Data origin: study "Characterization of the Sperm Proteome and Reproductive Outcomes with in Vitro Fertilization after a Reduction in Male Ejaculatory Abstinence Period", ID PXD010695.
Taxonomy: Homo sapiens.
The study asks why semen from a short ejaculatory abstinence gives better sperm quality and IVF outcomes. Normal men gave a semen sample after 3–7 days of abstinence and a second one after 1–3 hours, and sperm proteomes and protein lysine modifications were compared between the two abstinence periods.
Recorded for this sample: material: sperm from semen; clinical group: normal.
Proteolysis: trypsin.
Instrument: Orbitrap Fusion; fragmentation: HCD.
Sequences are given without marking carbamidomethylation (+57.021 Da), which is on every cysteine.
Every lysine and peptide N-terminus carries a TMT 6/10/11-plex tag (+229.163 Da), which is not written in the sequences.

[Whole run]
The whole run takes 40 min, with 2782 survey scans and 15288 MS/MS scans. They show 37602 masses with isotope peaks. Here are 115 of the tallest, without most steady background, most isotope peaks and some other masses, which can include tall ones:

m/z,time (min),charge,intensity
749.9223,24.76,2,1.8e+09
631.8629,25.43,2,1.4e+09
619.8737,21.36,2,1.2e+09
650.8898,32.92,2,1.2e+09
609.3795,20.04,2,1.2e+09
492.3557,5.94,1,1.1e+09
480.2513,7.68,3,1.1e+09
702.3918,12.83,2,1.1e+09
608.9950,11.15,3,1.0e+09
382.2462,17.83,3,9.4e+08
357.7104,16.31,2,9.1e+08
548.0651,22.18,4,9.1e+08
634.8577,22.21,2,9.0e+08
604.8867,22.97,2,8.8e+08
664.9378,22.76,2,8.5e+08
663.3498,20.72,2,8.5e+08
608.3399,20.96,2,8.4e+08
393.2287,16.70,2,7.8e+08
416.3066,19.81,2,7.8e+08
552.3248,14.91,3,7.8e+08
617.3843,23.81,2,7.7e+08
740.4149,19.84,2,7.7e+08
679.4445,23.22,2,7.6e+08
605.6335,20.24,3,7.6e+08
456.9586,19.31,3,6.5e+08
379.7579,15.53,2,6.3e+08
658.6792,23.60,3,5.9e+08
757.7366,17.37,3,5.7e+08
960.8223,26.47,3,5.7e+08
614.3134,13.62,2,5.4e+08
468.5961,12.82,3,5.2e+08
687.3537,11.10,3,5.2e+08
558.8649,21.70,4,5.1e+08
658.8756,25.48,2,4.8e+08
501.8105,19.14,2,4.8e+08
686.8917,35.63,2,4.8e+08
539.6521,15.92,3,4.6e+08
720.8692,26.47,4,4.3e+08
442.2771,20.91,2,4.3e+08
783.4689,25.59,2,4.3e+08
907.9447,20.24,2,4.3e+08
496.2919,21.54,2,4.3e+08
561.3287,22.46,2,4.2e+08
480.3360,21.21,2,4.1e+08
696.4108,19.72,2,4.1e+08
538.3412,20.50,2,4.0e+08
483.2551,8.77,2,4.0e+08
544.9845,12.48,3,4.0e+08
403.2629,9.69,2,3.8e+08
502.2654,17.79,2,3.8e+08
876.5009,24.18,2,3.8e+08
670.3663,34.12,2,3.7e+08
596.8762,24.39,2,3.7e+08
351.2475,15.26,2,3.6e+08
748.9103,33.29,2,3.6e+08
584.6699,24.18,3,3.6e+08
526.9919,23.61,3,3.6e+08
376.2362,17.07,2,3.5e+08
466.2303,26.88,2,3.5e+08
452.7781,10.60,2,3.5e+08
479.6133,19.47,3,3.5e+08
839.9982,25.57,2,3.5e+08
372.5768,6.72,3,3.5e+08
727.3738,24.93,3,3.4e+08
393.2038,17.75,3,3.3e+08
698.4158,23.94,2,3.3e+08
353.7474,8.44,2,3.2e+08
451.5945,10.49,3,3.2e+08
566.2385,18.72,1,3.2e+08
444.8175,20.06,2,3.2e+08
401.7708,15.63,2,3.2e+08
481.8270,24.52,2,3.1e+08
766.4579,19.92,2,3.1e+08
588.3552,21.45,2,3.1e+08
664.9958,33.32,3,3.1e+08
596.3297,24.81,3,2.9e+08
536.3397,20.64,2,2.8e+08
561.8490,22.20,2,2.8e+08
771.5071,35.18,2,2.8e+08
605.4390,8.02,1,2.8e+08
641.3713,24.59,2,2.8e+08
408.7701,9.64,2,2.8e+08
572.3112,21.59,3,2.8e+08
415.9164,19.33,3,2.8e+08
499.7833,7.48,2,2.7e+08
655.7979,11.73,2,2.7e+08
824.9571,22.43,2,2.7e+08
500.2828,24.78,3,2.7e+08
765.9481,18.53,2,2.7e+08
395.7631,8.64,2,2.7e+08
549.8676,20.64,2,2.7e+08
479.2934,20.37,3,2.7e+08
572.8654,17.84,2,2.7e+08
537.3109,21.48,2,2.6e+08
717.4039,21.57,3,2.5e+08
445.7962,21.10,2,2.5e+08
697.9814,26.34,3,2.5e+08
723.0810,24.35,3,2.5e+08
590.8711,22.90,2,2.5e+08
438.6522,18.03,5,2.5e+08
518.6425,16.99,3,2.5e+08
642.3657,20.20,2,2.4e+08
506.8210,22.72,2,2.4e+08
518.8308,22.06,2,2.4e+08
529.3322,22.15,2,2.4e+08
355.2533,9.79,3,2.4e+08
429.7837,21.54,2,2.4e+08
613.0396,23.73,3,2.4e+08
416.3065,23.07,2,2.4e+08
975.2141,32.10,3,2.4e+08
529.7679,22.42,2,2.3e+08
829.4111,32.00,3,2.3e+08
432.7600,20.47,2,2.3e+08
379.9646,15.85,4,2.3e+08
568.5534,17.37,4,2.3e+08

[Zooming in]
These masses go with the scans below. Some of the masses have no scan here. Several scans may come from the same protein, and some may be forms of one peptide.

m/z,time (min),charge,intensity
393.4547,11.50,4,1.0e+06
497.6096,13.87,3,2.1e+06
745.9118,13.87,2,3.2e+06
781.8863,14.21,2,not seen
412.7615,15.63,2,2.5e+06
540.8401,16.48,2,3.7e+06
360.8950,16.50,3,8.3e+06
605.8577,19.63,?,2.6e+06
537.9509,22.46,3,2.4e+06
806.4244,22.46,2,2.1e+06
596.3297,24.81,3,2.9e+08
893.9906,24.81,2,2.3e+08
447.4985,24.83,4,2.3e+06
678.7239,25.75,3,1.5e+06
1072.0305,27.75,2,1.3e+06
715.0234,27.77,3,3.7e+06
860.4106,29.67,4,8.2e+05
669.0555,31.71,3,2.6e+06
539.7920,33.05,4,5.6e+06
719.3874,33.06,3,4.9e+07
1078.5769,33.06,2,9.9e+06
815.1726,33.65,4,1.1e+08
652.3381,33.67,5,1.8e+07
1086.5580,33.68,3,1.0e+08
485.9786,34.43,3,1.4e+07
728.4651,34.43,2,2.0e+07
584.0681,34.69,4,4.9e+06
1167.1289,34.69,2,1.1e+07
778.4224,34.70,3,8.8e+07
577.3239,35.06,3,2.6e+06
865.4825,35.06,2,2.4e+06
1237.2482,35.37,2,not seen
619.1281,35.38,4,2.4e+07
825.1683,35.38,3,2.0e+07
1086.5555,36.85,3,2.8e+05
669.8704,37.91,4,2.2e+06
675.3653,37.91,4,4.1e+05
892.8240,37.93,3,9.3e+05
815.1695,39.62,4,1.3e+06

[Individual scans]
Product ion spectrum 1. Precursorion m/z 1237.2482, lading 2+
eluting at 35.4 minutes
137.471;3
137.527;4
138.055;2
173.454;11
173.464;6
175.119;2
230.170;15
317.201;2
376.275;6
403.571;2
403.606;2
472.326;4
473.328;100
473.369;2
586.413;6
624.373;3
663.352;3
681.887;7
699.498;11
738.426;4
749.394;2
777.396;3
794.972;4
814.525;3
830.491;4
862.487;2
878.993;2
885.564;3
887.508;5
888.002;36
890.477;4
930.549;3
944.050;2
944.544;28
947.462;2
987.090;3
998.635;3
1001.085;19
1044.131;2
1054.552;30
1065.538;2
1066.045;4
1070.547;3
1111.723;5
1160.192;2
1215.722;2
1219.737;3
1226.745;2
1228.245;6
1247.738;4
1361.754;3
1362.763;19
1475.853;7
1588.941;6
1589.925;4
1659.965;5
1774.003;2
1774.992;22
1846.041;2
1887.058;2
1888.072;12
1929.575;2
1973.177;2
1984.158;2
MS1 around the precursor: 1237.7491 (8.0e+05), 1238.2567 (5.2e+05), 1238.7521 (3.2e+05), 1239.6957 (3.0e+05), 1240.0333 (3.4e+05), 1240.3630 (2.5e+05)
Potential peptides:
  SASSTNLKDILADLIPK: high
From: Citrate synthase, mitochondrial (CS, O75390)
Peak labels:
| m/z | ion |
|---|---|
| 473.328 | y2 |
| 888.002 | b13++ |
| 944.544 | b14++ |
| 1774.992 | b13 |
| 1001.085 | b15++ |
| 1362.763 | b9 |
| 230.170 | cleaved tag |
| 1888.072 | b14 |
| 699.498 | y4 |
| 1475.853 | b10 |
| 681.887 | b9++ |
| 586.413 | y3 |
| 1228.245 | prec-H2O++ |
| 1588.941 | b11 |
| 376.275 | y1 |
| 1111.723 | y8 |
| 1659.965 | b12 |
| 1247.738 | b8 |
| 890.477 | b7 |
| 830.491 | b12++ |
| 794.972 | b11++ |
| 738.426 | b10++ |
| 777.396 | b6 |
| 885.564 | y6 |
| 998.635 | y7 |
| 814.525 | y5 |
| 1219.737 | a8 |
| 663.352 | b5 |
| 624.373 | b8++ |
| 1226.745 | y9 |
| 317.201 | b1 |
| 878.993 | b13-H2O++ |
| 1984.158 | b15-NH3 |
| 862.487 | a7 |
| 749.394 | a6 |

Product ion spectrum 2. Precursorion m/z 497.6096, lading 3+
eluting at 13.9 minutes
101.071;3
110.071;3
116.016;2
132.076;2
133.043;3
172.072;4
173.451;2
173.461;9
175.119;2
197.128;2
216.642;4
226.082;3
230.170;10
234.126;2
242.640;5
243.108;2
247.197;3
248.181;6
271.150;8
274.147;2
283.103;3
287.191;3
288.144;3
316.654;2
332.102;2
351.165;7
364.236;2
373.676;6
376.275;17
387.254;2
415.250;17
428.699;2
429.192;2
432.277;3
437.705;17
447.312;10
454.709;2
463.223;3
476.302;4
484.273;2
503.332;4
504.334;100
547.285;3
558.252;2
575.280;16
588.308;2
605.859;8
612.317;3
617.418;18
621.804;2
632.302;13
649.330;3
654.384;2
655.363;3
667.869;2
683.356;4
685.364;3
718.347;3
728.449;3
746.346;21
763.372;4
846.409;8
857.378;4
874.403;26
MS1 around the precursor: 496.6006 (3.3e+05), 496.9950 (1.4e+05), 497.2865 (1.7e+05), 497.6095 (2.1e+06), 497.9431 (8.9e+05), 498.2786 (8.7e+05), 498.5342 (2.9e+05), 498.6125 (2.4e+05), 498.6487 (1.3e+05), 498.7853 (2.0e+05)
Potential peptides:
  GQCGNQIGAK: high
From: Tubulin beta-4B chain (TUBB4B, P68371) (or a close relative)
Peak labels:
| m/z | ion |
|---|---|
| 504.334 | y3 |
| 874.403 | b6 |
| 746.346 | b5 |
| 617.418 | y4 |
| 415.250 | b2 |
| 376.275 | y1 |
| 575.280 | b3 |
| 632.302 | b4 |
| 230.170 | cleaved tag |
| 447.312 | y2 |
| 846.409 | a6 |
| 172.072 | int(GN) |
| 857.378 | b6-NH3 |
| 101.071 | imm. Q |
| 547.285 | a3 |
| 287.191 | b1 |
| 728.449 | y5-NH3 |
| 133.043 | imm. C(cam) |
| 718.347 | a5 |
| 558.252 | b3-NH3 |
| 332.102 | int(CGN) |
| 387.254 | a2 |
| 243.108 | int(NQ) |

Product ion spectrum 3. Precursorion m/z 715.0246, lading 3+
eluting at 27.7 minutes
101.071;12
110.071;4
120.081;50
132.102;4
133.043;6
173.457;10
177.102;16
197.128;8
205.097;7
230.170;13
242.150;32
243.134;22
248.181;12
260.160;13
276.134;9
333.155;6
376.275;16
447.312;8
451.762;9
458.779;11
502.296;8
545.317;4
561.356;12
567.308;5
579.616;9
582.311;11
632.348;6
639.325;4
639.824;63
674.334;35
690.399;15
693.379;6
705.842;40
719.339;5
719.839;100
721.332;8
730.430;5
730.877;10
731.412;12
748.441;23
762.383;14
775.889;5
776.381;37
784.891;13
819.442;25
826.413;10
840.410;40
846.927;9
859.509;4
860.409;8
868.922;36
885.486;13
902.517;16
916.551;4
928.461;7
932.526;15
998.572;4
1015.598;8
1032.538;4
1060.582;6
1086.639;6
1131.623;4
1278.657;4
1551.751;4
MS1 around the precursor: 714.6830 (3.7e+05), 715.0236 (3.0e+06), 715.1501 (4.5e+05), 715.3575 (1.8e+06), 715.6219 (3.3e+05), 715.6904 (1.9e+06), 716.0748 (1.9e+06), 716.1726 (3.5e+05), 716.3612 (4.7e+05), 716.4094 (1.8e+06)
Potential peptides:
  KEAESCDCLQGFQL: high
From: Tubulin beta-4B chain (TUBB4B, P68371) (or a close relative)
Peak labels:
| m/z | ion |
|---|---|
| 719.839 | b8++ |
| 639.824 | b7++ |
| 120.081 | imm. F |
| 840.410 | b10++ |
| 776.381 | b9++ |
| 868.922 | b11++ |
| 242.150 | y2-H2O |
| 243.134 | y2-NH3 |
| 177.102 | int(GF-CO) |
| 260.160 | y2 |
| 230.170 | cleaved tag |
| 101.071 | imm. Q |
| 458.779 | b4++ |
| 582.311 | b6++ |
| 276.134 | int(FQ) |
| 502.296 | b5++ |
| 860.409 | b11-NH3++ |
| 205.097 | int(GF) |
| 133.043 | imm. C(cam) |
| 333.155 | int(QGF) |
| 916.551 | b4 |
| 1551.751 | b9 |
| 132.102 | y1 |

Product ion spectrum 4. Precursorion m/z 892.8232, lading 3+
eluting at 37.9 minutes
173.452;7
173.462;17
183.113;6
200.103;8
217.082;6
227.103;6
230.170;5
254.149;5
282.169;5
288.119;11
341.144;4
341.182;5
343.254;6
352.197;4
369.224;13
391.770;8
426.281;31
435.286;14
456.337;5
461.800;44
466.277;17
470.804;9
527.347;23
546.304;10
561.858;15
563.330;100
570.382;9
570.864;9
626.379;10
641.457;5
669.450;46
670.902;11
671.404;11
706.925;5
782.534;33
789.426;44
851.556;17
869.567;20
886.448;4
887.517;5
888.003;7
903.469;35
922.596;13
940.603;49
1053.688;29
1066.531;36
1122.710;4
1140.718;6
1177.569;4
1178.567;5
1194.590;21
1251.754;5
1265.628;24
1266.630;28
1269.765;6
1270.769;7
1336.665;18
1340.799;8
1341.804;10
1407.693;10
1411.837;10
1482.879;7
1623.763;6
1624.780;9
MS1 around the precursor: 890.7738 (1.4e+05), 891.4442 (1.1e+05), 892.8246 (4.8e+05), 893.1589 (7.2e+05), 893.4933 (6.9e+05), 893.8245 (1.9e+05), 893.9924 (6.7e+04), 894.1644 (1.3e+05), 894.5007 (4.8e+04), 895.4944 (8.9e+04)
Potential peptides:
  ILGGVISAISEAAAQYNPEPPPPR: high
From: Calpain small subunit 1 (CAPNS1, P04632)
Peak labels:
| m/z | ion |
|---|---|
| 563.330 | y5 |
| 940.603 | b8 |
| 669.450 | b5 |
| 789.426 | y7 |
| 1066.531 | y9 |
| 903.469 | y8 |
| 782.534 | b6 |
| 1053.688 | b9 |
| 1266.630 | y11 M+1 |
| 1265.628 | y11 |
| 1194.590 | y10 |
| 869.567 | b7 |
| 1336.665 | y12 |
| 851.556 | b7-H2O |
| 466.277 | y4 |
| 922.596 | b8-H2O |
| 369.224 | y3 |
| 288.119 | int(SEA) |
| 1411.837 | b13 |
| 546.304 | y5-NH3 |
| 1407.693 | y13 |
| 1341.804 | b12 M+1 |
| 570.382 | b4 |
| 1624.780 | y15 M+1 |
| 200.103 | int(AQ) |
| 1340.799 | b12 |
| 1482.879 | b14 |
| 1270.769 | b11 M+1 |
| 227.103 | int(PE) |
| 1140.718 | b10 |
| 217.082 | int(SE) |
| 1623.763 | y15 |
| 343.254 | b1 |
| 1269.765 | b11 |
| 1251.754 | b11-H2O |
| 282.169 | y5++ |
| 1178.567 | y10-NH3 M+1 |
| 641.457 | a5 |
| 230.170 | cleaved tag |
| 456.337 | b2 |
| 341.144 | int(NPE) |
| 352.197 | y3-NH3 |
| 886.448 | y8-NH3 |
| 1122.710 | b10-H2O |
| 1177.569 | y10-NH3 |

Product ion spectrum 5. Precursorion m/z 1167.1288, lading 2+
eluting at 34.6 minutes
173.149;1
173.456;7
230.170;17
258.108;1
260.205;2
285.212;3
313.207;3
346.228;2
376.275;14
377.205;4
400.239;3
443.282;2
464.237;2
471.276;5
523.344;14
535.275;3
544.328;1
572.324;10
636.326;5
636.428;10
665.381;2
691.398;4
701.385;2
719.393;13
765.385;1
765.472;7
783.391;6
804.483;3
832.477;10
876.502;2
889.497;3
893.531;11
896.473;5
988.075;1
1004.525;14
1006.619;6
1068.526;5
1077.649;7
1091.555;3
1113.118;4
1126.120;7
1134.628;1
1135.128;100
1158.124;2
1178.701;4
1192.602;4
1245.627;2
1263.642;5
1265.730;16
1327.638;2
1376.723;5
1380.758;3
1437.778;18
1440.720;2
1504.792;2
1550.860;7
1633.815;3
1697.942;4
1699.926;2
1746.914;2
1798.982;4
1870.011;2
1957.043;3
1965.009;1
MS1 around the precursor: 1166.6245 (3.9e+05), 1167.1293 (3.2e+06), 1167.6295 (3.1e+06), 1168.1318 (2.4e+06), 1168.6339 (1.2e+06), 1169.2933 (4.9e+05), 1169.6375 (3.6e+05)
Potential peptides:
  M[Oxidation]SATFIGN[Deamidated]STAIQELFK: high
From: Tubulin beta-4B chain (TUBB4B, P68371) (or a close relative)
Peak labels:
| m/z | ion |
|---|---|
| 1135.128 | prec-CH4SO++ |
| 1437.778 | y11 |
| 230.170 | cleaved tag |
| 1265.730 | y9 |
| 376.275 | y1 |
| 523.344 | y2 |
| 1004.525 | b8-CH4SO |
| 719.393 | y11++ |
| 893.531 | y5 |
| 636.428 | y3 |
| 832.477 | b6-CH4SO |
| 572.324 | b4-CH4SO |
| 765.472 | y4 |
| 1077.649 | y7 |
| 1550.860 | y12 |
| 783.391 | b5 |
| 1006.619 | y6 |
| 471.276 | b3-CH4SO |
| 1068.526 | b8 |
| 896.473 | b6 |
| 636.326 | b4 |
| 1263.642 | b11-CH4SO |
| 1376.723 | b12-CH4SO |
| 1697.942 | y13 |
| 1178.701 | y8 |
| 1798.982 | y14 |
| 377.205 | b1 |
| 1192.602 | b10-CH4SO |
| 400.239 | b2-CH4SO |
| 535.275 | b3 |
| 1091.555 | b9-CH4SO |
| 1380.758 | y10 |
| 1957.043 | y16 |
| 889.497 | b7-CH4SO |
| 1158.124 | prec-H2O++ |
| 1870.011 | y15 |
| 1440.720 | b12 |
| 1504.792 | b13-CH4SO |
| 1327.638 | b11 |
| 1746.914 | b15-CH4SO |
| 464.237 | b2 |
| 876.502 | y5-NH3 |
| 765.385 | b5-H2O |
| 258.108 | int(QE) |

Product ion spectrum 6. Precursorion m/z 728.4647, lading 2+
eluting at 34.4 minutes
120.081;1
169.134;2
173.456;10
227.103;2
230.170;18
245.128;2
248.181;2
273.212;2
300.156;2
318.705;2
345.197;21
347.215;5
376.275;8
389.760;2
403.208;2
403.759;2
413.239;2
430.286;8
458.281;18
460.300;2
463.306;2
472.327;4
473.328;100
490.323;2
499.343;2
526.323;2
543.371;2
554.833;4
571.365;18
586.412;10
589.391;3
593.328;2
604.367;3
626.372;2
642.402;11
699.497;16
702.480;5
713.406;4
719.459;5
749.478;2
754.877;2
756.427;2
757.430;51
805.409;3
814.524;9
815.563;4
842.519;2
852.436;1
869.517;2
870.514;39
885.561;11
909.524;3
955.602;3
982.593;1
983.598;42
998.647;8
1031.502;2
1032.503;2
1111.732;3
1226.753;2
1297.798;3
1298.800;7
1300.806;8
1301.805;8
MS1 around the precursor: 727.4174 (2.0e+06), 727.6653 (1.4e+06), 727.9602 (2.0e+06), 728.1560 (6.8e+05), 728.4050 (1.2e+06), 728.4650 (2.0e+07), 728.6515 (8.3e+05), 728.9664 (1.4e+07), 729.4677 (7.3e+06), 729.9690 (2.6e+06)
Relative to scan 1, this peptide measures about 1017.57 Da lighter. Shared peaks include scan 1's y1, y2, y3, y4, y5, y6, y7 and y8. Shifted by that mass: scan 1's b9 to 345.197 (b1 here), b10 to 458.281 (b2 here), b11 to 571.365 (b3 here), b12 to 642.402 (b4 here), b13 to 757.430 (b5 here).
Potential peptides:
  DILADLIPK: high
From: Citrate synthase, mitochondrial (CS, O75390)
Peak labels:
| m/z | ion |
|---|---|
| 473.328 | y2 |
| 757.430 | b5 |
| 983.598 | b7 |
| 870.514 | b6 |
| 345.197 | b1 |
| 458.281 | b2 |
| 230.170 | cleaved tag |
| 571.365 | b3 |
| 699.497 | y4 |
| 885.561 | y6 |
| 642.402 | b4 |
| 586.412 | y3 |
| 814.524 | y5 |
| 998.647 | y7 |
| 430.286 | a2 |
| 376.275 | y1 |
| 719.459 | prec-H2O++ |
| 955.602 | a7 |
| 1111.732 | y8 |
| 543.371 | a3 |
| 413.239 | int(ILAD) |
| 842.519 | a6 |
| 300.156 | int(LAD) |

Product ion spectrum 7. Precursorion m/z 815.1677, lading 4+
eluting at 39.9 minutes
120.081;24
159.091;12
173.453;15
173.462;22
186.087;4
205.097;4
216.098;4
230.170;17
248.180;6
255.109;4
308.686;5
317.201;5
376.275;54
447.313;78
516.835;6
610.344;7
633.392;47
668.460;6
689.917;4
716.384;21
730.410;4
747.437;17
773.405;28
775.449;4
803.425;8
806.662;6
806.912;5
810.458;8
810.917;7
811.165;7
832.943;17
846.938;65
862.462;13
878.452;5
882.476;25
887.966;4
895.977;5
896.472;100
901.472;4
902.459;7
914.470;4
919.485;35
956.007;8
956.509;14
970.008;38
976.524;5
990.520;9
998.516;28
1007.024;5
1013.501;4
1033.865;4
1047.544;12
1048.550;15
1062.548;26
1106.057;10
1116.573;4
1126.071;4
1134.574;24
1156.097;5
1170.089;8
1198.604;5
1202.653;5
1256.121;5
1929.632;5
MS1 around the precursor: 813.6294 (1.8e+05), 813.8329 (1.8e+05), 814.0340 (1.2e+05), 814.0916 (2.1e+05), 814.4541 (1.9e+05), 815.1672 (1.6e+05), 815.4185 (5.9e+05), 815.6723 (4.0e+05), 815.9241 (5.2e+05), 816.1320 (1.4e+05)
Potential peptides:
  SGPFGQIFRPDNFVFGQSGAGN[Deamidated]NWAK: high
From: Tubulin beta-4B chain (TUBB4B, P68371) (or a close relative)
Peak labels:
| m/z | ion |
|---|---|
| 896.472 | b14++ |
| 447.313 | y2 |
| 846.938 | b13++ |
| 376.275 | y1 |
| 633.392 | y3 |
| 970.008 | b15++ |
| 919.485 | y6 |
| 773.405 | b12++ |
| 998.516 | b16++ |
| 1062.548 | b17++ |
| 120.081 | imm. F |
| 1134.574 | y9 |
| 716.384 | b11++ |
| 747.437 | y4 |
| 230.170 | cleaved tag |
| 1048.550 | y8 M+1 |
| 862.462 | y5 |
| 1047.544 | y8 |
| 159.091 | imm. W |
| 1106.057 | b18++ |
| 990.520 | y7 |
| 1170.089 | b20++ |
| 803.425 | b6 |
| 810.917 | prec-NH3++++ |
| 902.459 | y6-NH3 |
| 610.344 | b9++ |
| 811.165 | prec-NH3++++ M+1 |
| 308.686 | y3-NH3++ |
| 1198.604 | b21++ |
| 317.201 | b1 |
| 1202.653 | b9-NH3 |
| 1256.121 | b22++ |
| 1126.071 | b19-NH3++ |
| 186.087 | int(GQ) |
| 887.966 | b14-NH3++ |
| 205.097 | int(FG) |
| 1116.573 | y9-H2O |
| 216.098 | int(QS) |
| 730.410 | y4-NH3 |

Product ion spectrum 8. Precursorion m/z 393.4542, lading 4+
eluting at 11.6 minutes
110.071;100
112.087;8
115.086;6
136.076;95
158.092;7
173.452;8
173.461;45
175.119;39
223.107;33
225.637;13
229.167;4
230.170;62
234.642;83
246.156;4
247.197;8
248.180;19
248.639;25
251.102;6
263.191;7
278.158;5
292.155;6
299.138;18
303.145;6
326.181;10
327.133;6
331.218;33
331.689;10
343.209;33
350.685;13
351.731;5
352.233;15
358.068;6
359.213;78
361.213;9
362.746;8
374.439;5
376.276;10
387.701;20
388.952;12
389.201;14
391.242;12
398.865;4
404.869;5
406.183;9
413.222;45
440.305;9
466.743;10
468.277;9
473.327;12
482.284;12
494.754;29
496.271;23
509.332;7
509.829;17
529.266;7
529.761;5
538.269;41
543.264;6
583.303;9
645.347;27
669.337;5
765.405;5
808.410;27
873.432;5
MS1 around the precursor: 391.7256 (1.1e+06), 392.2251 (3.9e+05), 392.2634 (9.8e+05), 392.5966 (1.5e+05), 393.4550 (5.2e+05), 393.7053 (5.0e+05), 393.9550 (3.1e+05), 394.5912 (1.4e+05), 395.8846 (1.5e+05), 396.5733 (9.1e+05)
Potential peptides:
  EHSYYYRPAR: high
From: Cilia- and flagella-associated protein 90 (CFAP90, A4QMS7)
Peak labels:
| m/z | ion |
|---|---|
| 110.071 | imm. H |
| 136.076 | imm. Y |
| 359.213 | b1 |
| 230.170 | cleaved tag |
| 413.222 | y6++ |
| 538.269 | y8++ |
| 175.119 | y1 |
| 223.107 | int(SY-CO) |
| 331.218 | a1 |
| 343.209 | y3 |
| 494.754 | y7++ |
| 808.410 | y6-NH3 |
| 645.347 | y5-NH3 |
| 248.639 | b2++ |
| 496.271 | b2 |
| 299.138 | int(YY-CO) |
| 389.201 | prec-NH3++++ |
| 388.952 | prec-H2O++++ |
| 482.284 | y4-NH3 |
| 331.689 | y5++ |
| 326.181 | y3-NH3 |
| 583.303 | b3 |
| 468.277 | a2 |
| 112.087 | imm. R-NH3 |
| 158.092 | y1-NH3 |
| 529.266 | y8-H2O++ |
| 292.155 | b3++ |
| 327.133 | int(YY) |
| 251.102 | int(SY) |
| 404.869 | y9+++ |
| 529.761 | y8-NH3++ |
| 246.156 | y2 |

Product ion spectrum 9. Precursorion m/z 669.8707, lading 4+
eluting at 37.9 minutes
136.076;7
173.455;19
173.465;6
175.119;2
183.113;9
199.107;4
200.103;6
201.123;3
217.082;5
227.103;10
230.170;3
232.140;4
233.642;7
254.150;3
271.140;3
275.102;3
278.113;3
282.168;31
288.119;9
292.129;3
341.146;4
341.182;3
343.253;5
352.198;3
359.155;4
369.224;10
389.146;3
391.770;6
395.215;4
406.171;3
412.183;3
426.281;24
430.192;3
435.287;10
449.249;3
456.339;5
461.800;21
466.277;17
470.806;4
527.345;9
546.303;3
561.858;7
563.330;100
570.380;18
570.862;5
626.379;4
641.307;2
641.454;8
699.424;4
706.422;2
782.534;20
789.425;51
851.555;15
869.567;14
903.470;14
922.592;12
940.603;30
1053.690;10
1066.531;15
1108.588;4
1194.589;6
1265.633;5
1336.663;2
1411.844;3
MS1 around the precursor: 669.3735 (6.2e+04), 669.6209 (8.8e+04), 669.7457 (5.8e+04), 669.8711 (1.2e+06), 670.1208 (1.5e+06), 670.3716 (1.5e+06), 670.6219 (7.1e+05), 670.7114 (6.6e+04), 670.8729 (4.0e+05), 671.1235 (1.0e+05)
The same neutral mass as scan 4, in a different charge state and at about the same time. Recurring here: that scan's y5, y5++, y7, y8, y9, y10, y11 and y12.
Potential peptides:
  ILGGVISAISEAAAQYNPEPPPPR: high
From: Calpain small subunit 1 (CAPNS1, P04632)
Peak labels:
| m/z | ion |
|---|---|
| 563.330 | y5 |
| 789.425 | y7 |
| 282.168 | y5++ |
| 940.603 | b8 |
| 782.534 | b6 |
| 570.380 | b4 |
| 466.277 | y4 |
| 851.555 | b7-H2O |
| 1066.531 | y9 |
| 869.567 | b7 |
| 903.470 | y8 |
| 922.592 | b8-H2O |
| 1053.690 | b9 |
| 369.224 | y3 |
| 227.103 | int(PE) |
| 183.113 | int(IS-H2O) |
| 288.119 | int(SEA) |
| 136.076 | imm. Y |
| 233.642 | y4++ |
| 200.103 | int(AQ) |
| 1194.589 | y10 |
| 1265.633 | y11 |
| 456.339 | b2 |
| 217.082 | int(SE) |
| 343.253 | b1 |
| 359.155 | int(SEAA) |
| 341.146 | int(NPE) |
| 199.107 | int(PE-CO) |
| 395.215 | y7++ |
| 278.113 | int(YN) |
| 271.140 | int(AAQ) |
| 406.171 | int(QYN) |
| 546.303 | y5-NH3 |
| 292.129 | int(QY) |
| 352.198 | y3-NH3 |
| 201.123 | int(IS) |
| 230.170 | cleaved tag |
| 449.249 | y4-NH3 |
| 1411.844 | b13 |
| 1336.663 | y12 |
| 175.119 | y1 |

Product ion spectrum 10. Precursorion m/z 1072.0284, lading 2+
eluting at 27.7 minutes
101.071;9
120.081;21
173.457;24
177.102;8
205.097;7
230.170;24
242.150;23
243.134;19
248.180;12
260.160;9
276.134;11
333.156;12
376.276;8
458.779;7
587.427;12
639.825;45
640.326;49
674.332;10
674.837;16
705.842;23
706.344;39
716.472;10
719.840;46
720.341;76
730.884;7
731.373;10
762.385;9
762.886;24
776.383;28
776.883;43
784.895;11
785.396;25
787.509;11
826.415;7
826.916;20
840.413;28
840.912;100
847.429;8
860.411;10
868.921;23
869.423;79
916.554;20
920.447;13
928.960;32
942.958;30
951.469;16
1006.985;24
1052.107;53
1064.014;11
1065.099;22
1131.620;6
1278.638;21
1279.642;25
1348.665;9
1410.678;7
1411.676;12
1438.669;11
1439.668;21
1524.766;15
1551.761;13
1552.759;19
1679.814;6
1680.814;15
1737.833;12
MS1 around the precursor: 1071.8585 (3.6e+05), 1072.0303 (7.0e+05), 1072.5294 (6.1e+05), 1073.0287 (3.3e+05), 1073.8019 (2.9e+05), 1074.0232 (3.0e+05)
Same neutral mass as scan 3, at another charge and at about the same time. The peaks in common include scan 3's b4, b7++, b8++, b9, b9++, b10++, b11++ and y2.
Potential peptides:
  KEAESCDCLQGFQL: high
From: Tubulin beta-4B chain (TUBB4B, P68371) (or a close relative)
Peak labels:
| m/z | ion |
|---|---|
| 720.341 | b8++ M+1 |
| 640.326 | b7++ M+1 |
| 719.840 | b8++ |
| 639.825 | b7++ |
| 776.883 | b9++ M+1 |
| 776.383 | b9++ |
| 840.413 | b10++ |
| 1279.642 | b7 M+1 |
| 230.170 | cleaved tag |
| 242.150 | y2-H2O |
| 868.921 | b11++ |
| 1278.638 | b7 |
| 120.081 | imm. F |
| 916.554 | b4 |
| 243.134 | y2-NH3 |
| 1552.759 | b9 M+1 |
| 1551.761 | b9 |
| 1411.676 | a8 M+1 |
| 333.156 | int(QGF) |
| 587.427 | b1 |
| 1438.669 | b8 |
| 787.509 | b3 |
| 716.472 | b2 |
| 860.411 | b11-NH3++ |
| 101.071 | imm. Q |
| 260.160 | y2 |
| 1410.678 | a8 |
| 1679.814 | b10 |

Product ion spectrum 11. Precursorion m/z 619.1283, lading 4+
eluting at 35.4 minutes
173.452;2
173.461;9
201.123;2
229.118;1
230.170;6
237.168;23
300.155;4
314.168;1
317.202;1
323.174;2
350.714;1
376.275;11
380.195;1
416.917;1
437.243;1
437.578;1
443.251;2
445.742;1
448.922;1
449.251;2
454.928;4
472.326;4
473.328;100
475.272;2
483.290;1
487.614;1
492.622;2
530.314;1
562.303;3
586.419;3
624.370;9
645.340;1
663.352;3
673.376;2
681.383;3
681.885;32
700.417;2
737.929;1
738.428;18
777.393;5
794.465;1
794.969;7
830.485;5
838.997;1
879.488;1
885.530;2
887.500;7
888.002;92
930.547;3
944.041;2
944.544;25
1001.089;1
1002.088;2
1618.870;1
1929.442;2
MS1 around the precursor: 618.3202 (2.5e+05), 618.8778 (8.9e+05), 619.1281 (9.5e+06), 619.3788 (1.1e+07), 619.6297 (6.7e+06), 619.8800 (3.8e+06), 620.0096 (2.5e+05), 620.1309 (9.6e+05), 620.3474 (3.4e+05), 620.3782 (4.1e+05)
The same neutral mass as scan 1, at another charge and at about the same time. The peaks in common include scan 1's b10++, b11++, b12++, b13++, b14++, b15++, y1 and y2.
Potential peptides:
  SASSTNLKDILADLIPK: high
From: Citrate synthase, mitochondrial (CS, O75390)
Peak labels:
| m/z | ion |
|---|---|
| 473.328 | y2 |
| 888.002 | b13++ |
| 681.885 | b9++ |
| 944.544 | b14++ |
| 237.168 | y2++ |
| 738.428 | b10++ |
| 376.275 | y1 |
| 624.370 | b8++ |
| 794.969 | b11++ |
| 230.170 | cleaved tag |
| 777.393 | b6 |
| 830.485 | b12++ |
| 300.155 | int(LAD) |
| 663.352 | b5 |
| 562.303 | b4 |
| 673.376 | b9-NH3++ |
| 201.123 | int(DI-CO) |
| 700.417 | int(NLKD) |
| 475.272 | b3 |
| 879.488 | b13-NH3++ |
| 1001.089 | b15++ |
| 645.340 | b5-H2O |
| 317.202 | b1 |
| 229.118 | int(DI) |

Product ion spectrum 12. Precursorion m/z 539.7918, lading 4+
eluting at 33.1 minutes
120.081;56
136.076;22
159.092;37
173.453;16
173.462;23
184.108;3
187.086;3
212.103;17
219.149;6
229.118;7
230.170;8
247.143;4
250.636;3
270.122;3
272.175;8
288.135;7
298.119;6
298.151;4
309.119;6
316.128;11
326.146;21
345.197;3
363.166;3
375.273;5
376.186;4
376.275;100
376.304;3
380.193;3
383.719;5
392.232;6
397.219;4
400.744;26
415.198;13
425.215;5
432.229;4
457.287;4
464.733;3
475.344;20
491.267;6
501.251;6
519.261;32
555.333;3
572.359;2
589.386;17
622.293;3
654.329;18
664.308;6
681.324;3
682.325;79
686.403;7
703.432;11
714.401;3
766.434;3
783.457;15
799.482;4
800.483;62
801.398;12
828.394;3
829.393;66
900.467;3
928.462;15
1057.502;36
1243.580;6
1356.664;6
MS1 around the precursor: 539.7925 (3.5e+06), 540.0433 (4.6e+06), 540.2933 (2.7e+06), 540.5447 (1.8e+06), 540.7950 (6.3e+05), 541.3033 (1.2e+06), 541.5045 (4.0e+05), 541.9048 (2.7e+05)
Potential peptides:
  N[Deamidated]SSYFVEWIPNNVK: high
From: Tubulin beta-4B chain (TUBB4B, P68371) (or a close relative)
Peak labels:
| m/z | ion |
|---|---|
| 376.275 | y1 |
| 682.325 | b4 |
| 829.393 | b5 |
| 800.483 | y5 |
| 120.081 | imm. F |
| 159.092 | imm. W |
| 1057.502 | b7 |
| 519.261 | b3 |
| 400.744 | y5++ |
| 136.076 | imm. Y |
| 326.146 | int(PNN) |
| 475.344 | y2 |
| 654.329 | a4 |
| 589.386 | y3 |
| 212.103 | int(PN) |
| 783.457 | y5-NH3 |
| 928.462 | b6 |
| 415.198 | b2-NH3 |
| 801.398 | a5 |
| 703.432 | y4 |
| 316.128 | int(EW) |
| 230.170 | cleaved tag |
| 229.118 | int(VE) |
| 288.135 | int(EW-CO) |
| 686.403 | y4-NH3 |
| 501.251 | b3-H2O |
| 664.308 | b4-H2O |
| 298.119 | int(EW-H2O) |
| 392.232 | y5-NH3++ |
| 1356.664 | b9 |
| 491.267 | a3 |
| 219.149 | int(FV-CO) |
| 1243.580 | b8 |
| 425.215 | int(PNNV) |
| 432.229 | b2 |
| 247.143 | int(FV) |
| 457.287 | y6++ |
| 376.186 | int(FVE) |
| 184.108 | int(PN-CO) |
| 900.467 | a6 |
| 345.197 | b1 |
| 572.359 | y3-NH3 |

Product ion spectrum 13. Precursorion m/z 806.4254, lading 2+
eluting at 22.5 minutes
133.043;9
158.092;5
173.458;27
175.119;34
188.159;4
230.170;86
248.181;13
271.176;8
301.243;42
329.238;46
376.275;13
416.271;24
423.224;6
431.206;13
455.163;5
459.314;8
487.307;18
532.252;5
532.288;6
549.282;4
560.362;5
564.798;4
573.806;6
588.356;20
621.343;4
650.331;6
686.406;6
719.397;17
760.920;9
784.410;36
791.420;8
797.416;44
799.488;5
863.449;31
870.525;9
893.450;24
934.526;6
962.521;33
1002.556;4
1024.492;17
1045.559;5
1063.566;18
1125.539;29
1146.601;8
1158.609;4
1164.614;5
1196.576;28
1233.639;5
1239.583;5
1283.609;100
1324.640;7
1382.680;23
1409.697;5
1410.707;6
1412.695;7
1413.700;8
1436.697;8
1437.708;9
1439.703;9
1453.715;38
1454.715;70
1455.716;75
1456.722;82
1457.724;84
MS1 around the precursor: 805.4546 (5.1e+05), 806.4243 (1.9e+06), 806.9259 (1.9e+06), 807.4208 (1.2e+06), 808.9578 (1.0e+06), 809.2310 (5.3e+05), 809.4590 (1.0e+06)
Potential peptides:
  VSATMSGVTTCLR: high
From: Tubulin beta-4B chain (TUBB4B, P68371) (or a close relative)
Peak labels:
| m/z | ion |
|---|---|
| 1283.609 | y12 |
| 230.170 | cleaved tag |
| 329.238 | b1 |
| 797.416 | prec-H2O++ |
| 301.243 | a1 |
| 175.119 | y1 |
| 962.521 | b8 |
| 863.449 | b7 |
| 1125.539 | y10 |
| 1196.576 | y11 |
| 416.271 | b2 |
| 893.450 | y8 |
| 588.356 | b4 |
| 1063.566 | b9 |
| 487.307 | b3 |
| 1024.492 | y9 |
| 719.397 | b5 |
| 431.206 | y3-NH3 |
| 133.043 | imm. C(cam) |
| 459.314 | a3 |
| 1146.601 | b10-H2O |
| 271.176 | y2-NH3 |
| 1324.640 | b11 |
| 650.331 | y5 |
| 934.526 | a8 |
| 158.092 | y1-NH3 |
| 1045.559 | b9-H2O |
| 532.252 | y4-NH3 |
| 1164.614 | b10 |
| 560.362 | a4 |
| 549.282 | y4 |

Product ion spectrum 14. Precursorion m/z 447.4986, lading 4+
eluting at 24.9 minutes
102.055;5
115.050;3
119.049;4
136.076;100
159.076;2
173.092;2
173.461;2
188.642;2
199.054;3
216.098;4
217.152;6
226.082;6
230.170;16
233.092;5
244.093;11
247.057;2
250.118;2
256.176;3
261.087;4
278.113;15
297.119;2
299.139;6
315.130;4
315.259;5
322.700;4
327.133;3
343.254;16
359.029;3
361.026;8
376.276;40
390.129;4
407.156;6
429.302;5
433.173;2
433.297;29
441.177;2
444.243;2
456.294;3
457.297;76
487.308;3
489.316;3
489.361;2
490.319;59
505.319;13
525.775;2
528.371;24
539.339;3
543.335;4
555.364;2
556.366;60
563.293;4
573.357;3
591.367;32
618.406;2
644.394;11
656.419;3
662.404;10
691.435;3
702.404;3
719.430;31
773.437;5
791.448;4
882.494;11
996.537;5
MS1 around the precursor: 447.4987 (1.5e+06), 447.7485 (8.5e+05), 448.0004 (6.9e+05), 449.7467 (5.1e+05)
Potential peptides:
  INVYYNEATGGK: high
From: Tubulin beta-4B chain (TUBB4B, P68371)
Peak labels:
| m/z | ion |
|---|---|
| 136.076 | imm. Y |
| 457.297 | b2 |
| 556.366 | b3 |
| 490.319 | y3 |
| 376.276 | y1 |
| 591.367 | y4 |
| 719.430 | b4 |
| 433.297 | y2 |
| 528.371 | a3 |
| 343.254 | b1 |
| 230.170 | cleaved tag |
| 278.113 | int(YN) |
| 882.494 | b5 |
| 644.394 | y5-H2O |
| 244.093 | int(NE) |
| 662.404 | y5 |
| 217.152 | y2++ |
| 299.139 | int(YY-CO) |
| 407.156 | int(YNE) |
| 226.082 | int(NE-H2O) |
| 102.055 | imm. E |
| 429.302 | a2 |
| 315.259 | a1 |
| 996.537 | b6 |
| 773.437 | y6-H2O |
| 216.098 | int(TGG) |
| 791.448 | y6 |
| 322.700 | y5-H2O++ |
| 315.130 | int(NEA) |
| 702.404 | b4-NH3 |
| 573.357 | y4-H2O |
| 539.339 | b3-NH3 |
| 691.435 | a4 |
| 115.050 | int(GG) |
| 327.133 | int(YY) |
| 441.177 | int(YYN) |
| 188.642 | y1++ |
| 444.243 | y7-H2O++ |
| 250.118 | int(YN-CO) |
| 173.092 | int(AT) |
| 297.119 | int(NEA-H2O) |
| 159.076 | int(TG) |
| 525.775 | y8-H2O++ |

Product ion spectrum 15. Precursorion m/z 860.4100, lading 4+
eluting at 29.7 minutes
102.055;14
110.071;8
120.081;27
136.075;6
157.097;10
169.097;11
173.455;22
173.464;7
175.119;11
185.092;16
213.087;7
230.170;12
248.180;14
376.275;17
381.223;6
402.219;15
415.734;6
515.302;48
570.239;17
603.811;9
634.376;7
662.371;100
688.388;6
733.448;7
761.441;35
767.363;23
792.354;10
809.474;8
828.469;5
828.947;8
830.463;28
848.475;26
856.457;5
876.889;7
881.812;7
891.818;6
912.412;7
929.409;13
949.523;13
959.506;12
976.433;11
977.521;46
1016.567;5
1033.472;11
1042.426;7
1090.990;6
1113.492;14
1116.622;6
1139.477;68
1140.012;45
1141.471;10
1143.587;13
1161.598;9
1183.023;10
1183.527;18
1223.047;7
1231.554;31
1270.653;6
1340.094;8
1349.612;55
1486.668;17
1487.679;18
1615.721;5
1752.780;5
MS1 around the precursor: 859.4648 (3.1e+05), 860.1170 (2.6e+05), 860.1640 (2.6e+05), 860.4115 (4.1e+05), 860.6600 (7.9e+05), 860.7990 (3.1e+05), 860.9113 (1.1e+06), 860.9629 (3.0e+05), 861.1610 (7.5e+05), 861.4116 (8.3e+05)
Potential peptides:
  GDIFVSEPSPDLEAHEHPLPCDQMFWR: high
From: Tectonin beta-propeller repeat-containing protein 1 (TECPR1, Q7Z6L1)
Peak labels:
| m/z | ion |
|---|---|
| 662.371 | b4 |
| 1139.477 | y8 |
| 1349.612 | y10 |
| 515.302 | b3 |
| 977.521 | b7 |
| 761.441 | b5 |
| 1231.554 | y20++ |
| 830.463 | b6-H2O |
| 120.081 | imm. F |
| 848.475 | b6 |
| 767.363 | y5 |
| 1487.679 | y11 M+1 |
| 1183.527 | y19++ M+1 |
| 570.239 | y8++ |
| 1486.668 | y11 |
| 185.092 | int(PS) |
| 402.219 | b2 |
| 102.055 | imm. E |
| 1143.587 | b9-H2O |
| 949.523 | a7 |
| 959.506 | b7-H2O |
| 230.170 | cleaved tag |
| 1033.472 | y16++ |
| 175.119 | y1 |
| 157.097 | int(PS-CO) |
| 1183.023 | y19++ |
| 1161.598 | b9 |
| 110.071 | imm. H |
| 876.889 | y13++ |
| 213.087 | int(PD) |
| 912.412 | y14++ |
| 634.376 | a4 |
| 1042.426 | y7 |
| 1223.047 | y20-NH3++ |
| 733.448 | a5 |
| 1090.990 | y17++ |
| 1615.721 | y12 |
| 1752.780 | y13 |

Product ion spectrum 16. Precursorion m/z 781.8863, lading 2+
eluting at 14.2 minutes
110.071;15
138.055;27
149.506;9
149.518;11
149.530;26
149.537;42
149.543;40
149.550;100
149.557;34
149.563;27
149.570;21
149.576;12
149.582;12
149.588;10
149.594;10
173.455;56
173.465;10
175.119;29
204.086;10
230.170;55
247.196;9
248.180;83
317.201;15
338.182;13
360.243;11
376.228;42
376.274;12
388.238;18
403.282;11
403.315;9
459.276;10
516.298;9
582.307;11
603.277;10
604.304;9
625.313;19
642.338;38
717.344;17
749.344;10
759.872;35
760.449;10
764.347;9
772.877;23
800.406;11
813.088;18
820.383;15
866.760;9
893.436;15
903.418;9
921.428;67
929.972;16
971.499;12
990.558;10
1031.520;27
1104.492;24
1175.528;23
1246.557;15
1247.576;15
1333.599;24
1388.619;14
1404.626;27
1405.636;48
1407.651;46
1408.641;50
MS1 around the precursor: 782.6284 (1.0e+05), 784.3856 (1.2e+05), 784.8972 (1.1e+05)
Potential peptides:
  SAAGCSGTPPICR: high
From: Neurofibromin (NF1, P21359)
Peak labels:
| m/z | ion |
|---|---|
| 921.428 | b8 |
| 230.170 | cleaved tag |
| 642.338 | y5 |
| 175.119 | y1 |
| 1104.492 | y10 |
| 772.877 | prec-H2O++ |
| 1175.528 | y11 |
| 625.313 | y5-NH3 |
| 388.238 | b2 |
| 820.383 | b7 |
| 893.436 | a8 |
| 1246.557 | y12 |
| 317.201 | b1 |
| 800.406 | y7 |
| 360.243 | a2 |
| 459.276 | b3 |
| 903.418 | b8-H2O |
| 516.298 | b4 |

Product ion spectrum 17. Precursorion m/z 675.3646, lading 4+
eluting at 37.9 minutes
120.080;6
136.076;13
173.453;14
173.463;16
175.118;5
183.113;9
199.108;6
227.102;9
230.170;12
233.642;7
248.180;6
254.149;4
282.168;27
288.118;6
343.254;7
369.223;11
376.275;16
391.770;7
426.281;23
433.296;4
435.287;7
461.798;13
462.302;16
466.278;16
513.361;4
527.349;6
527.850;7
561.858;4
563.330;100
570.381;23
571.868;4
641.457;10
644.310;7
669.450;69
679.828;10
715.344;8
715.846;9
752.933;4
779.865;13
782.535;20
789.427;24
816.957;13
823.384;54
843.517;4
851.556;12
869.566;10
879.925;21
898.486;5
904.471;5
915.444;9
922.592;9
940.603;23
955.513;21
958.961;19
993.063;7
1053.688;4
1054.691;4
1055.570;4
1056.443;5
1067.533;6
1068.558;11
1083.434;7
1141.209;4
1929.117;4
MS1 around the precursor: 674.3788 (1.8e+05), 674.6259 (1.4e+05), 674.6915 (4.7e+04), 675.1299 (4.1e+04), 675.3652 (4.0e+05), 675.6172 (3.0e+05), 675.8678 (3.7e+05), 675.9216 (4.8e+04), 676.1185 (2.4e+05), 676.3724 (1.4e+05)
Potential peptides: none found

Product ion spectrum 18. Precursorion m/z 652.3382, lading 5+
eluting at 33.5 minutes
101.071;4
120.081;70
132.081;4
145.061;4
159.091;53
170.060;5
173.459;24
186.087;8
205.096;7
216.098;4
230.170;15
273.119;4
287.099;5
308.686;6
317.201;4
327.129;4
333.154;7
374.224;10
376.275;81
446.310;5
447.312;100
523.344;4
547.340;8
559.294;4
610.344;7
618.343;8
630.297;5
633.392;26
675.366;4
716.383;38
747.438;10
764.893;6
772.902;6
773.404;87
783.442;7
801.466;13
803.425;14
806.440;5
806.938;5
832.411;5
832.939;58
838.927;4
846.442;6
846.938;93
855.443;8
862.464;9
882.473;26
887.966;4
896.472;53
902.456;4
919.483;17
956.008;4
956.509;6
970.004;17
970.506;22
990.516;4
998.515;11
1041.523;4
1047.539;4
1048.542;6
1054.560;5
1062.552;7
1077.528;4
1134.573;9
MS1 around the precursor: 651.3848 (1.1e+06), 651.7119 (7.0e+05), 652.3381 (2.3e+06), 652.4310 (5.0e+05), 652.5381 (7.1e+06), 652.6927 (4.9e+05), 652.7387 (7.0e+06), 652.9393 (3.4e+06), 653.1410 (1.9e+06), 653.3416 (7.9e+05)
Same neutral mass as scan 7, in a different charge state, but 6 min earlier. Recurring here: that scan's y2, y3, y4, y5, y6, y7, y8 and y9.
Potential peptides:
  SGPFGQIFRPDNFVFGQSGAGN[Deamidated]NWAK: fairly high
  SGPFGQIFRPDNFVFGQSGAGNN[Deamidated]WAK: very low
From: Tubulin beta-4B chain (TUBB4B, P68371) (or a close relative)
Peak labels (top candidate):
| m/z | ion |
|---|---|
| 447.312 | y2 |
| 846.938 | b13++ |
| 773.404 | b12++ |
| 376.275 | y1 |
| 120.081 | imm. F |
| 159.091 | imm. W |
| 896.472 | b14++ |
| 716.383 | b11++ |
| 633.392 | y3 |
| 970.506 | b15++ M+1 |
| 919.483 | y6 |
| 970.004 | b15++ |
| 230.170 | cleaved tag |
| 803.425 | b6 |
| 998.515 | b16++ |
| 747.438 | y4 |
| 374.224 | b2 |
| 1134.573 | y9 |
| 862.464 | y5 |
| 618.343 | b4 |
| 186.087 | int(GQ) |
| 610.344 | b9++ |
| 1062.552 | b17++ |
| 205.096 | int(FG) |
| 333.154 | int(FGQ) |
| 764.893 | b12-NH3++ |
| 308.686 | y3-NH3++ |
| 287.099 | int(GN[Deamidated]N) |
| 317.201 | b1 |
| 990.516 | y7 |
| 1047.539 | y8 |
| 145.061 | int(SG) |
| 887.966 | b14-NH3++ |
| 216.098 | int(QS) |
| 675.366 | b5 |
| 902.456 | y6-NH3 |
| 327.129 | int(PDN) |
| 273.119 | int(GQS) |
| 101.071 | imm. Q |

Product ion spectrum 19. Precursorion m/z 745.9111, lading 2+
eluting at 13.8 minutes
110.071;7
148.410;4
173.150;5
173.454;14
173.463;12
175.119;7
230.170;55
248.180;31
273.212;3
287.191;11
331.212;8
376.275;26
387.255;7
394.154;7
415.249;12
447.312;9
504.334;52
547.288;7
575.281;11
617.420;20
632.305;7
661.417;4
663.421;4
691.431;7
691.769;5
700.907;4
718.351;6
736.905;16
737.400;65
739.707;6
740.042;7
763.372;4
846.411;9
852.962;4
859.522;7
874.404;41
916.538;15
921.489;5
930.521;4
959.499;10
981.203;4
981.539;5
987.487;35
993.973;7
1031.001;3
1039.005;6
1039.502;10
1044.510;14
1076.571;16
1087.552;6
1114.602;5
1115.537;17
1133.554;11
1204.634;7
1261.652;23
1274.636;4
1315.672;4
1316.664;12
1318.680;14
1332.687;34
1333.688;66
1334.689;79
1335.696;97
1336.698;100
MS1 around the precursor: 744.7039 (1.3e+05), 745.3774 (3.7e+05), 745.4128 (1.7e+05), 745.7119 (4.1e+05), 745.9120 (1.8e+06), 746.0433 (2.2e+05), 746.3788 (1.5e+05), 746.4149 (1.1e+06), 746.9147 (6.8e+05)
The same neutral mass as scan 2, at another charge and at about the same time. Recurring here: that scan's b2, b3, b4, b6, y1, y2, y3 and y4.
Potential peptides:
  GQCGNQIGAK: high
From: Tubulin beta-4B chain (TUBB4B, P68371) (or a close relative)
Peak labels:
| m/z | ion |
|---|---|
| 737.400 | prec-NH3++ |
| 230.170 | cleaved tag |
| 504.334 | y3 |
| 874.404 | b6 |
| 987.487 | b7 |
| 376.275 | y1 |
| 617.420 | y4 |
| 1115.537 | b9 |
| 1076.571 | y8 |
| 736.905 | prec-H2O++ |
| 916.538 | y7 |
| 1044.510 | b8 |
| 415.249 | b2 |
| 287.191 | b1 |
| 575.281 | b3 |
| 846.411 | a6 |
| 447.312 | y2 |
| 1204.634 | y9 |
| 859.522 | y6 |
| 547.288 | a3 |
| 387.255 | a2 |
| 632.305 | b4 |
| 1087.552 | a9 |

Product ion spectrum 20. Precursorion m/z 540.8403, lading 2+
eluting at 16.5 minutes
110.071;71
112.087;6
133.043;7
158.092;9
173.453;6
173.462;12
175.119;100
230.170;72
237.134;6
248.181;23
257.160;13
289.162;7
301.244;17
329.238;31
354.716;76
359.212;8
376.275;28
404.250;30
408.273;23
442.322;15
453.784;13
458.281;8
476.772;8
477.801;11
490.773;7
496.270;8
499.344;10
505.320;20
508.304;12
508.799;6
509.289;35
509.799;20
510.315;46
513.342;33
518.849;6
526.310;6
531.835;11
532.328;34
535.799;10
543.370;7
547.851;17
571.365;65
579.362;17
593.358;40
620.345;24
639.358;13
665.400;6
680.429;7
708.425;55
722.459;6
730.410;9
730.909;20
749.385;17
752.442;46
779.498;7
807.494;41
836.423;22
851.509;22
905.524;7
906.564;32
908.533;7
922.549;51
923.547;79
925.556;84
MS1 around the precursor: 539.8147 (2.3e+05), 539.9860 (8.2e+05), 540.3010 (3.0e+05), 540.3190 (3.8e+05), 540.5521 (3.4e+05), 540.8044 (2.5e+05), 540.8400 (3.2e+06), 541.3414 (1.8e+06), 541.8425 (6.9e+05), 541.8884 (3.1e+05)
Potential peptides:
  VLEHVVR: high
From: Melanoma-associated antigen 4 (MAGEA4, P43358) (or a close relative)
Peak labels:
| m/z | ion |
|---|---|
| 175.119 | y1 |
| 354.716 | b4++ |
| 230.170 | cleaved tag |
| 110.071 | imm. H |
| 571.365 | b3 |
| 708.425 | b4 |
| 510.315 | y4 |
| 752.442 | y6 |
| 807.494 | b5 |
| 532.328 | prec-NH3++ |
| 906.564 | b6 |
| 329.238 | b1 |
| 404.250 | b5++ |
| 301.244 | a1 |
| 442.322 | b2 |
| 453.784 | b6++ |
| 257.160 | y2-NH3 |
| 639.358 | y5 |
| 531.835 | prec-H2O++ |
| 158.092 | y1-NH3 |
| 543.370 | a3 |
| 779.498 | a5 |
| 680.429 | a4 |
| 112.087 | imm. R-NH3 |
| 237.134 | int(HV) |

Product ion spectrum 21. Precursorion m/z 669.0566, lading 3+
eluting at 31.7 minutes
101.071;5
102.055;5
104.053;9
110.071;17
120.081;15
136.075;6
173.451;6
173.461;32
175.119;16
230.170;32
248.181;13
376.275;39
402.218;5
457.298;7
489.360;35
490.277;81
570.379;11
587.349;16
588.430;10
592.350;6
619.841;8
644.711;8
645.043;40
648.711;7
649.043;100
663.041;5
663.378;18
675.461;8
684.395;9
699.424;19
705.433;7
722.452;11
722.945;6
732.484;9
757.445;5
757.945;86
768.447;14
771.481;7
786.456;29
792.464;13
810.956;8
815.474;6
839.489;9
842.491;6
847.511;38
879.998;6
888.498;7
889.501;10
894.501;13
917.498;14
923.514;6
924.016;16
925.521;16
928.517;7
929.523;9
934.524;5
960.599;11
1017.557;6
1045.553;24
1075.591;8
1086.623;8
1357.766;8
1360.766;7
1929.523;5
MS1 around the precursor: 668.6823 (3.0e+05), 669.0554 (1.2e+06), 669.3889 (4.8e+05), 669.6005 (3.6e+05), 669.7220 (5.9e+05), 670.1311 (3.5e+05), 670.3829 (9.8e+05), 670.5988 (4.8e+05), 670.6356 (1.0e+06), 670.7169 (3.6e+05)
Potential peptides:
  NLIESMQIN[Deamidated]GSVLK: fairly high
From: Trifunctional purine biosynthetic protein adenosine-3 (GART, P22102)
Peak labels:
| m/z | ion |
|---|---|
| 376.275 | y1 |
| 847.511 | y6 |
| 489.360 | y2 |
| 230.170 | cleaved tag |
| 786.456 | b5 |
| 1045.553 | b7 |
| 699.424 | b4 |
| 663.378 | prec-NH3+++ |
| 917.498 | b6 |
| 768.447 | b5-H2O |
| 960.599 | y7 |
| 570.379 | b3 |
| 889.501 | a6 |
| 588.430 | y3 |
| 732.484 | y5 |
| 104.053 | imm. M |
| 675.461 | y4 |
| 457.298 | b2 |
| 1017.557 | a7 |
| 102.055 | imm. E |
| 101.071 | imm. Q |

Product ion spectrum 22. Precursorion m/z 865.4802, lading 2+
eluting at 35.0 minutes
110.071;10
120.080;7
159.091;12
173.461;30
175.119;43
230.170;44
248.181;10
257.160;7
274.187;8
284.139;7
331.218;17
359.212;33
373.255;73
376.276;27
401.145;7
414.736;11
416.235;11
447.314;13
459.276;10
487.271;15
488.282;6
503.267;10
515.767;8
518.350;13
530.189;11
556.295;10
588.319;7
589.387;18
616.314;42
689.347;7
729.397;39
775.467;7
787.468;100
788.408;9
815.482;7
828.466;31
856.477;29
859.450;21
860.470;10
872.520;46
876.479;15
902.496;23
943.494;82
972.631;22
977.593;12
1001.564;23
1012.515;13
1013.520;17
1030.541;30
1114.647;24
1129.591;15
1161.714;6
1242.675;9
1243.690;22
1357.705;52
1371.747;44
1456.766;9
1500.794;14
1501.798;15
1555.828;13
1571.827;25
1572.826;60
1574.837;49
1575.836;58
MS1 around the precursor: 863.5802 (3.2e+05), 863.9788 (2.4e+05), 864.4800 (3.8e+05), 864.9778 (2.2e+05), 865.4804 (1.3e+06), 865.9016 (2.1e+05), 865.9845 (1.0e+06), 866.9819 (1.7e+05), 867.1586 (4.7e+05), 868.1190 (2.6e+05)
Potential peptides:
  EGAELVDSVLDVVR: high
From: Tubulin beta-4B chain (TUBB4B, P68371) (or a close relative)
Peak labels:
| m/z | ion |
|---|---|
| 787.468 | y7 |
| 943.494 | b7 |
| 373.255 | y3 |
| 1357.705 | b11 |
| 1371.747 | y13 |
| 230.170 | cleaved tag |
| 175.119 | y1 |
| 616.314 | b4 |
| 729.397 | b5 |
| 359.212 | b1 |
| 828.466 | b6 |
| 856.477 | prec-H2O++ |
| 1114.647 | y10 |
| 902.496 | y8 |
| 1001.564 | y9 |
| 1243.690 | y11 |
| 331.218 | a1 |
| 1013.520 | b8-H2O M+1 |
| 1129.591 | b9 |
| 487.271 | b3 |
| 1555.828 | b13 |
| 1012.515 | b8-H2O |
| 416.235 | b2 |
| 459.276 | a3 |
| 1242.675 | b10 |
| 1456.766 | b12 |
| 274.187 | y2 |
| 257.160 | y2-NH3 |
| 588.319 | a4 |
| 488.282 | y4 |

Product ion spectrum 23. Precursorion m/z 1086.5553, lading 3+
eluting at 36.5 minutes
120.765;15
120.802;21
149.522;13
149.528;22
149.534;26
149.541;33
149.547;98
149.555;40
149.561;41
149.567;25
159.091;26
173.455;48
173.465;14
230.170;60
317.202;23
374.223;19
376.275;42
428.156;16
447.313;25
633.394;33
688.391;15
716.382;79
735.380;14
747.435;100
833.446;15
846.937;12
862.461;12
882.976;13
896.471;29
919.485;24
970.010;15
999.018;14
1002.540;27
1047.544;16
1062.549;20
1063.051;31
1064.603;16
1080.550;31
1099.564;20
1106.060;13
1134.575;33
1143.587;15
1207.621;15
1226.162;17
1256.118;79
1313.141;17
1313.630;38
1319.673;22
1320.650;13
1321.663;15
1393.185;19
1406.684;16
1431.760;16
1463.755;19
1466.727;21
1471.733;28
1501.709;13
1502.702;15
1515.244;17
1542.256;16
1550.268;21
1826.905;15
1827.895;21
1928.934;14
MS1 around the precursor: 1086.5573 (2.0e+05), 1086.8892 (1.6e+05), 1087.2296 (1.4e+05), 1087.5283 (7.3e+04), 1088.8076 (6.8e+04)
Same neutral mass as scan 7, in a different charge state, but 3 min earlier. Recurring here: that scan's y1, y2, y3, y4, y5, y6, y8 and y9.
Potential peptides:
  SGPFGQIFRPDNFVFGQSGAGN[Deamidated]NWAK: high
From: Tubulin beta-4B chain (TUBB4B, P68371) (or a close relative)
Peak labels:
| m/z | ion |
|---|---|
| 747.435 | y4 |
| 1256.118 | b22++ |
| 716.382 | b11++ |
| 230.170 | cleaved tag |
| 376.275 | y1 |
| 633.394 | y3 |
| 1134.575 | y9 |
| 1063.051 | b17++ M+1 |
| 1080.550 | prec-H2O+++ |
| 896.471 | b14++ |
| 159.091 | imm. W |
| 447.313 | y2 |
| 919.485 | y6 |
| 317.202 | b1 |
| 1319.673 | y11 |
| 1466.727 | y12 |
| 1827.895 | y15 M+1 |
| 1062.549 | b17++ |
| 374.223 | b2 |
| 1313.141 | b23++ |
| 1047.544 | y8 |
| 1431.760 | b11 |
| 1826.905 | y15 |
| 970.010 | b15++ |
| 1320.650 | y22++ |
| 1106.060 | b18++ |
| 862.461 | y5 |
| 846.937 | b13++ |

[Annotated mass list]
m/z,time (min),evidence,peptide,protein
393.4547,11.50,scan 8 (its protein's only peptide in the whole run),EHSYYYRPAR,CFAP90 (rests on one peptide)
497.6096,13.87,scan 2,GQCGNQIGAK,TUBB4B (or a close relative)
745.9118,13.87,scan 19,GQCGNQIGAK,TUBB4B (or a close relative)
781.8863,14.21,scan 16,SAAGCSGTPPICR,NF1
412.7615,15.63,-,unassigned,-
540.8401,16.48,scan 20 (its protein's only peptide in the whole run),VLEHVVR,MAGEA4 (or a close relative) (rests on one peptide)
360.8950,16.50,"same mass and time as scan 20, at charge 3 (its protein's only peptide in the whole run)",VLEHVVR,MAGEA4 (or a close relative) (rests on one peptide)
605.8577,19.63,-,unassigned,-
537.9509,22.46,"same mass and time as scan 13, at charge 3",VSATMSGVTTCLR,TUBB4B (or a close relative)
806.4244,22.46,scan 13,VSATMSGVTTCLR,TUBB4B (or a close relative)
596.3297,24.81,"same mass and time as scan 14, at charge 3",INVYYNEATGGK,TUBB4B
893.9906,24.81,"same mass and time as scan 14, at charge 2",INVYYNEATGGK,TUBB4B
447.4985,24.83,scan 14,INVYYNEATGGK,TUBB4B
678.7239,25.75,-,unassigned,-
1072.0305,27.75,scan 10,KEAESCDCLQGFQL,TUBB4B (or a close relative)
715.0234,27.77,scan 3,KEAESCDCLQGFQL,TUBB4B (or a close relative)
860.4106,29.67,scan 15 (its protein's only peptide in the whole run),GDIFVSEPSPDLEAHEHPLPCDQMFWR,TECPR1 (rests on one peptide)
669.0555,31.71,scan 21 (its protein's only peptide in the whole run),NLIESMQIN[Deamidated]GSVLK,GART (rests on one peptide)
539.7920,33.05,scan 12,N[Deamidated]SSYFVEWIPNNVK,TUBB4B (or a close relative)
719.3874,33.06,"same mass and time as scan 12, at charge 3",N[Deamidated]SSYFVEWIPNNVK,TUBB4B (or a close relative)
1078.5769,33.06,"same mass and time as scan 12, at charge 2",N[Deamidated]SSYFVEWIPNNVK,TUBB4B (or a close relative)
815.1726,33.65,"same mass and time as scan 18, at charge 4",SGPFGQIFRPDNFVFGQSGAGN[Deamidated]NWAK (site uncertain),TUBB4B (or a close relative)
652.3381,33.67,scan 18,SGPFGQIFRPDNFVFGQSGAGN[Deamidated]NWAK (site uncertain),TUBB4B (or a close relative)
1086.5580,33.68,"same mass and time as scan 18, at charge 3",SGPFGQIFRPDNFVFGQSGAGN[Deamidated]NWAK (site uncertain),TUBB4B (or a close relative)
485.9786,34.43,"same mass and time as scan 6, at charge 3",DILADLIPK,CS
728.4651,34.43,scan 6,DILADLIPK,CS
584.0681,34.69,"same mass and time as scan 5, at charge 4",M[Oxidation]SATFIGN[Deamidated]STAIQELFK,TUBB4B (or a close relative)
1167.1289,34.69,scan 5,M[Oxidation]SATFIGN[Deamidated]STAIQELFK,TUBB4B (or a close relative)
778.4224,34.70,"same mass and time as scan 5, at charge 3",M[Oxidation]SATFIGN[Deamidated]STAIQELFK,TUBB4B (or a close relative)
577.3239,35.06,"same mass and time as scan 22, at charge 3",EGAELVDSVLDVVR,TUBB4B (or a close relative)
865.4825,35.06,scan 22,EGAELVDSVLDVVR,TUBB4B (or a close relative)
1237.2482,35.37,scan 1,SASSTNLKDILADLIPK,CS
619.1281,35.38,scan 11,SASSTNLKDILADLIPK,CS
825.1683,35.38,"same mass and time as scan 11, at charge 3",SASSTNLKDILADLIPK,CS
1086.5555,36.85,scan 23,SGPFGQIFRPDNFVFGQSGAGN[Deamidated]NWAK,TUBB4B (or a close relative)
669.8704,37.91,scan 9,ILGGVISAISEAAAQYNPEPPPPR,CAPNS1
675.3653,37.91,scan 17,unassigned,-
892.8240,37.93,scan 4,ILGGVISAISEAAAQYNPEPPPPR,CAPNS1
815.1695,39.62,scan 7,SGPFGQIFRPDNFVFGQSGAGN[Deamidated]NWAK,TUBB4B (or a close relative)

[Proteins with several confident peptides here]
- Scans 1, 6 and 11: 2 peptides of Citrate synthase, mitochondrial (CS, O75390). These scans cover residues 27-43 of its 466 residues.
- Scans 2, 3, 5, 7, 10, 12, 13, 14, 18, 19, 22 and 23: 8 peptides of Tubulin beta-4B chain (TUBB4B, P68371). These scans cover residues 10-19, 47-58, 78-103, 108-135, 229-241, 337-350 and 363-379 of its 445 residues. 7 of the peptides could also come from a close relative.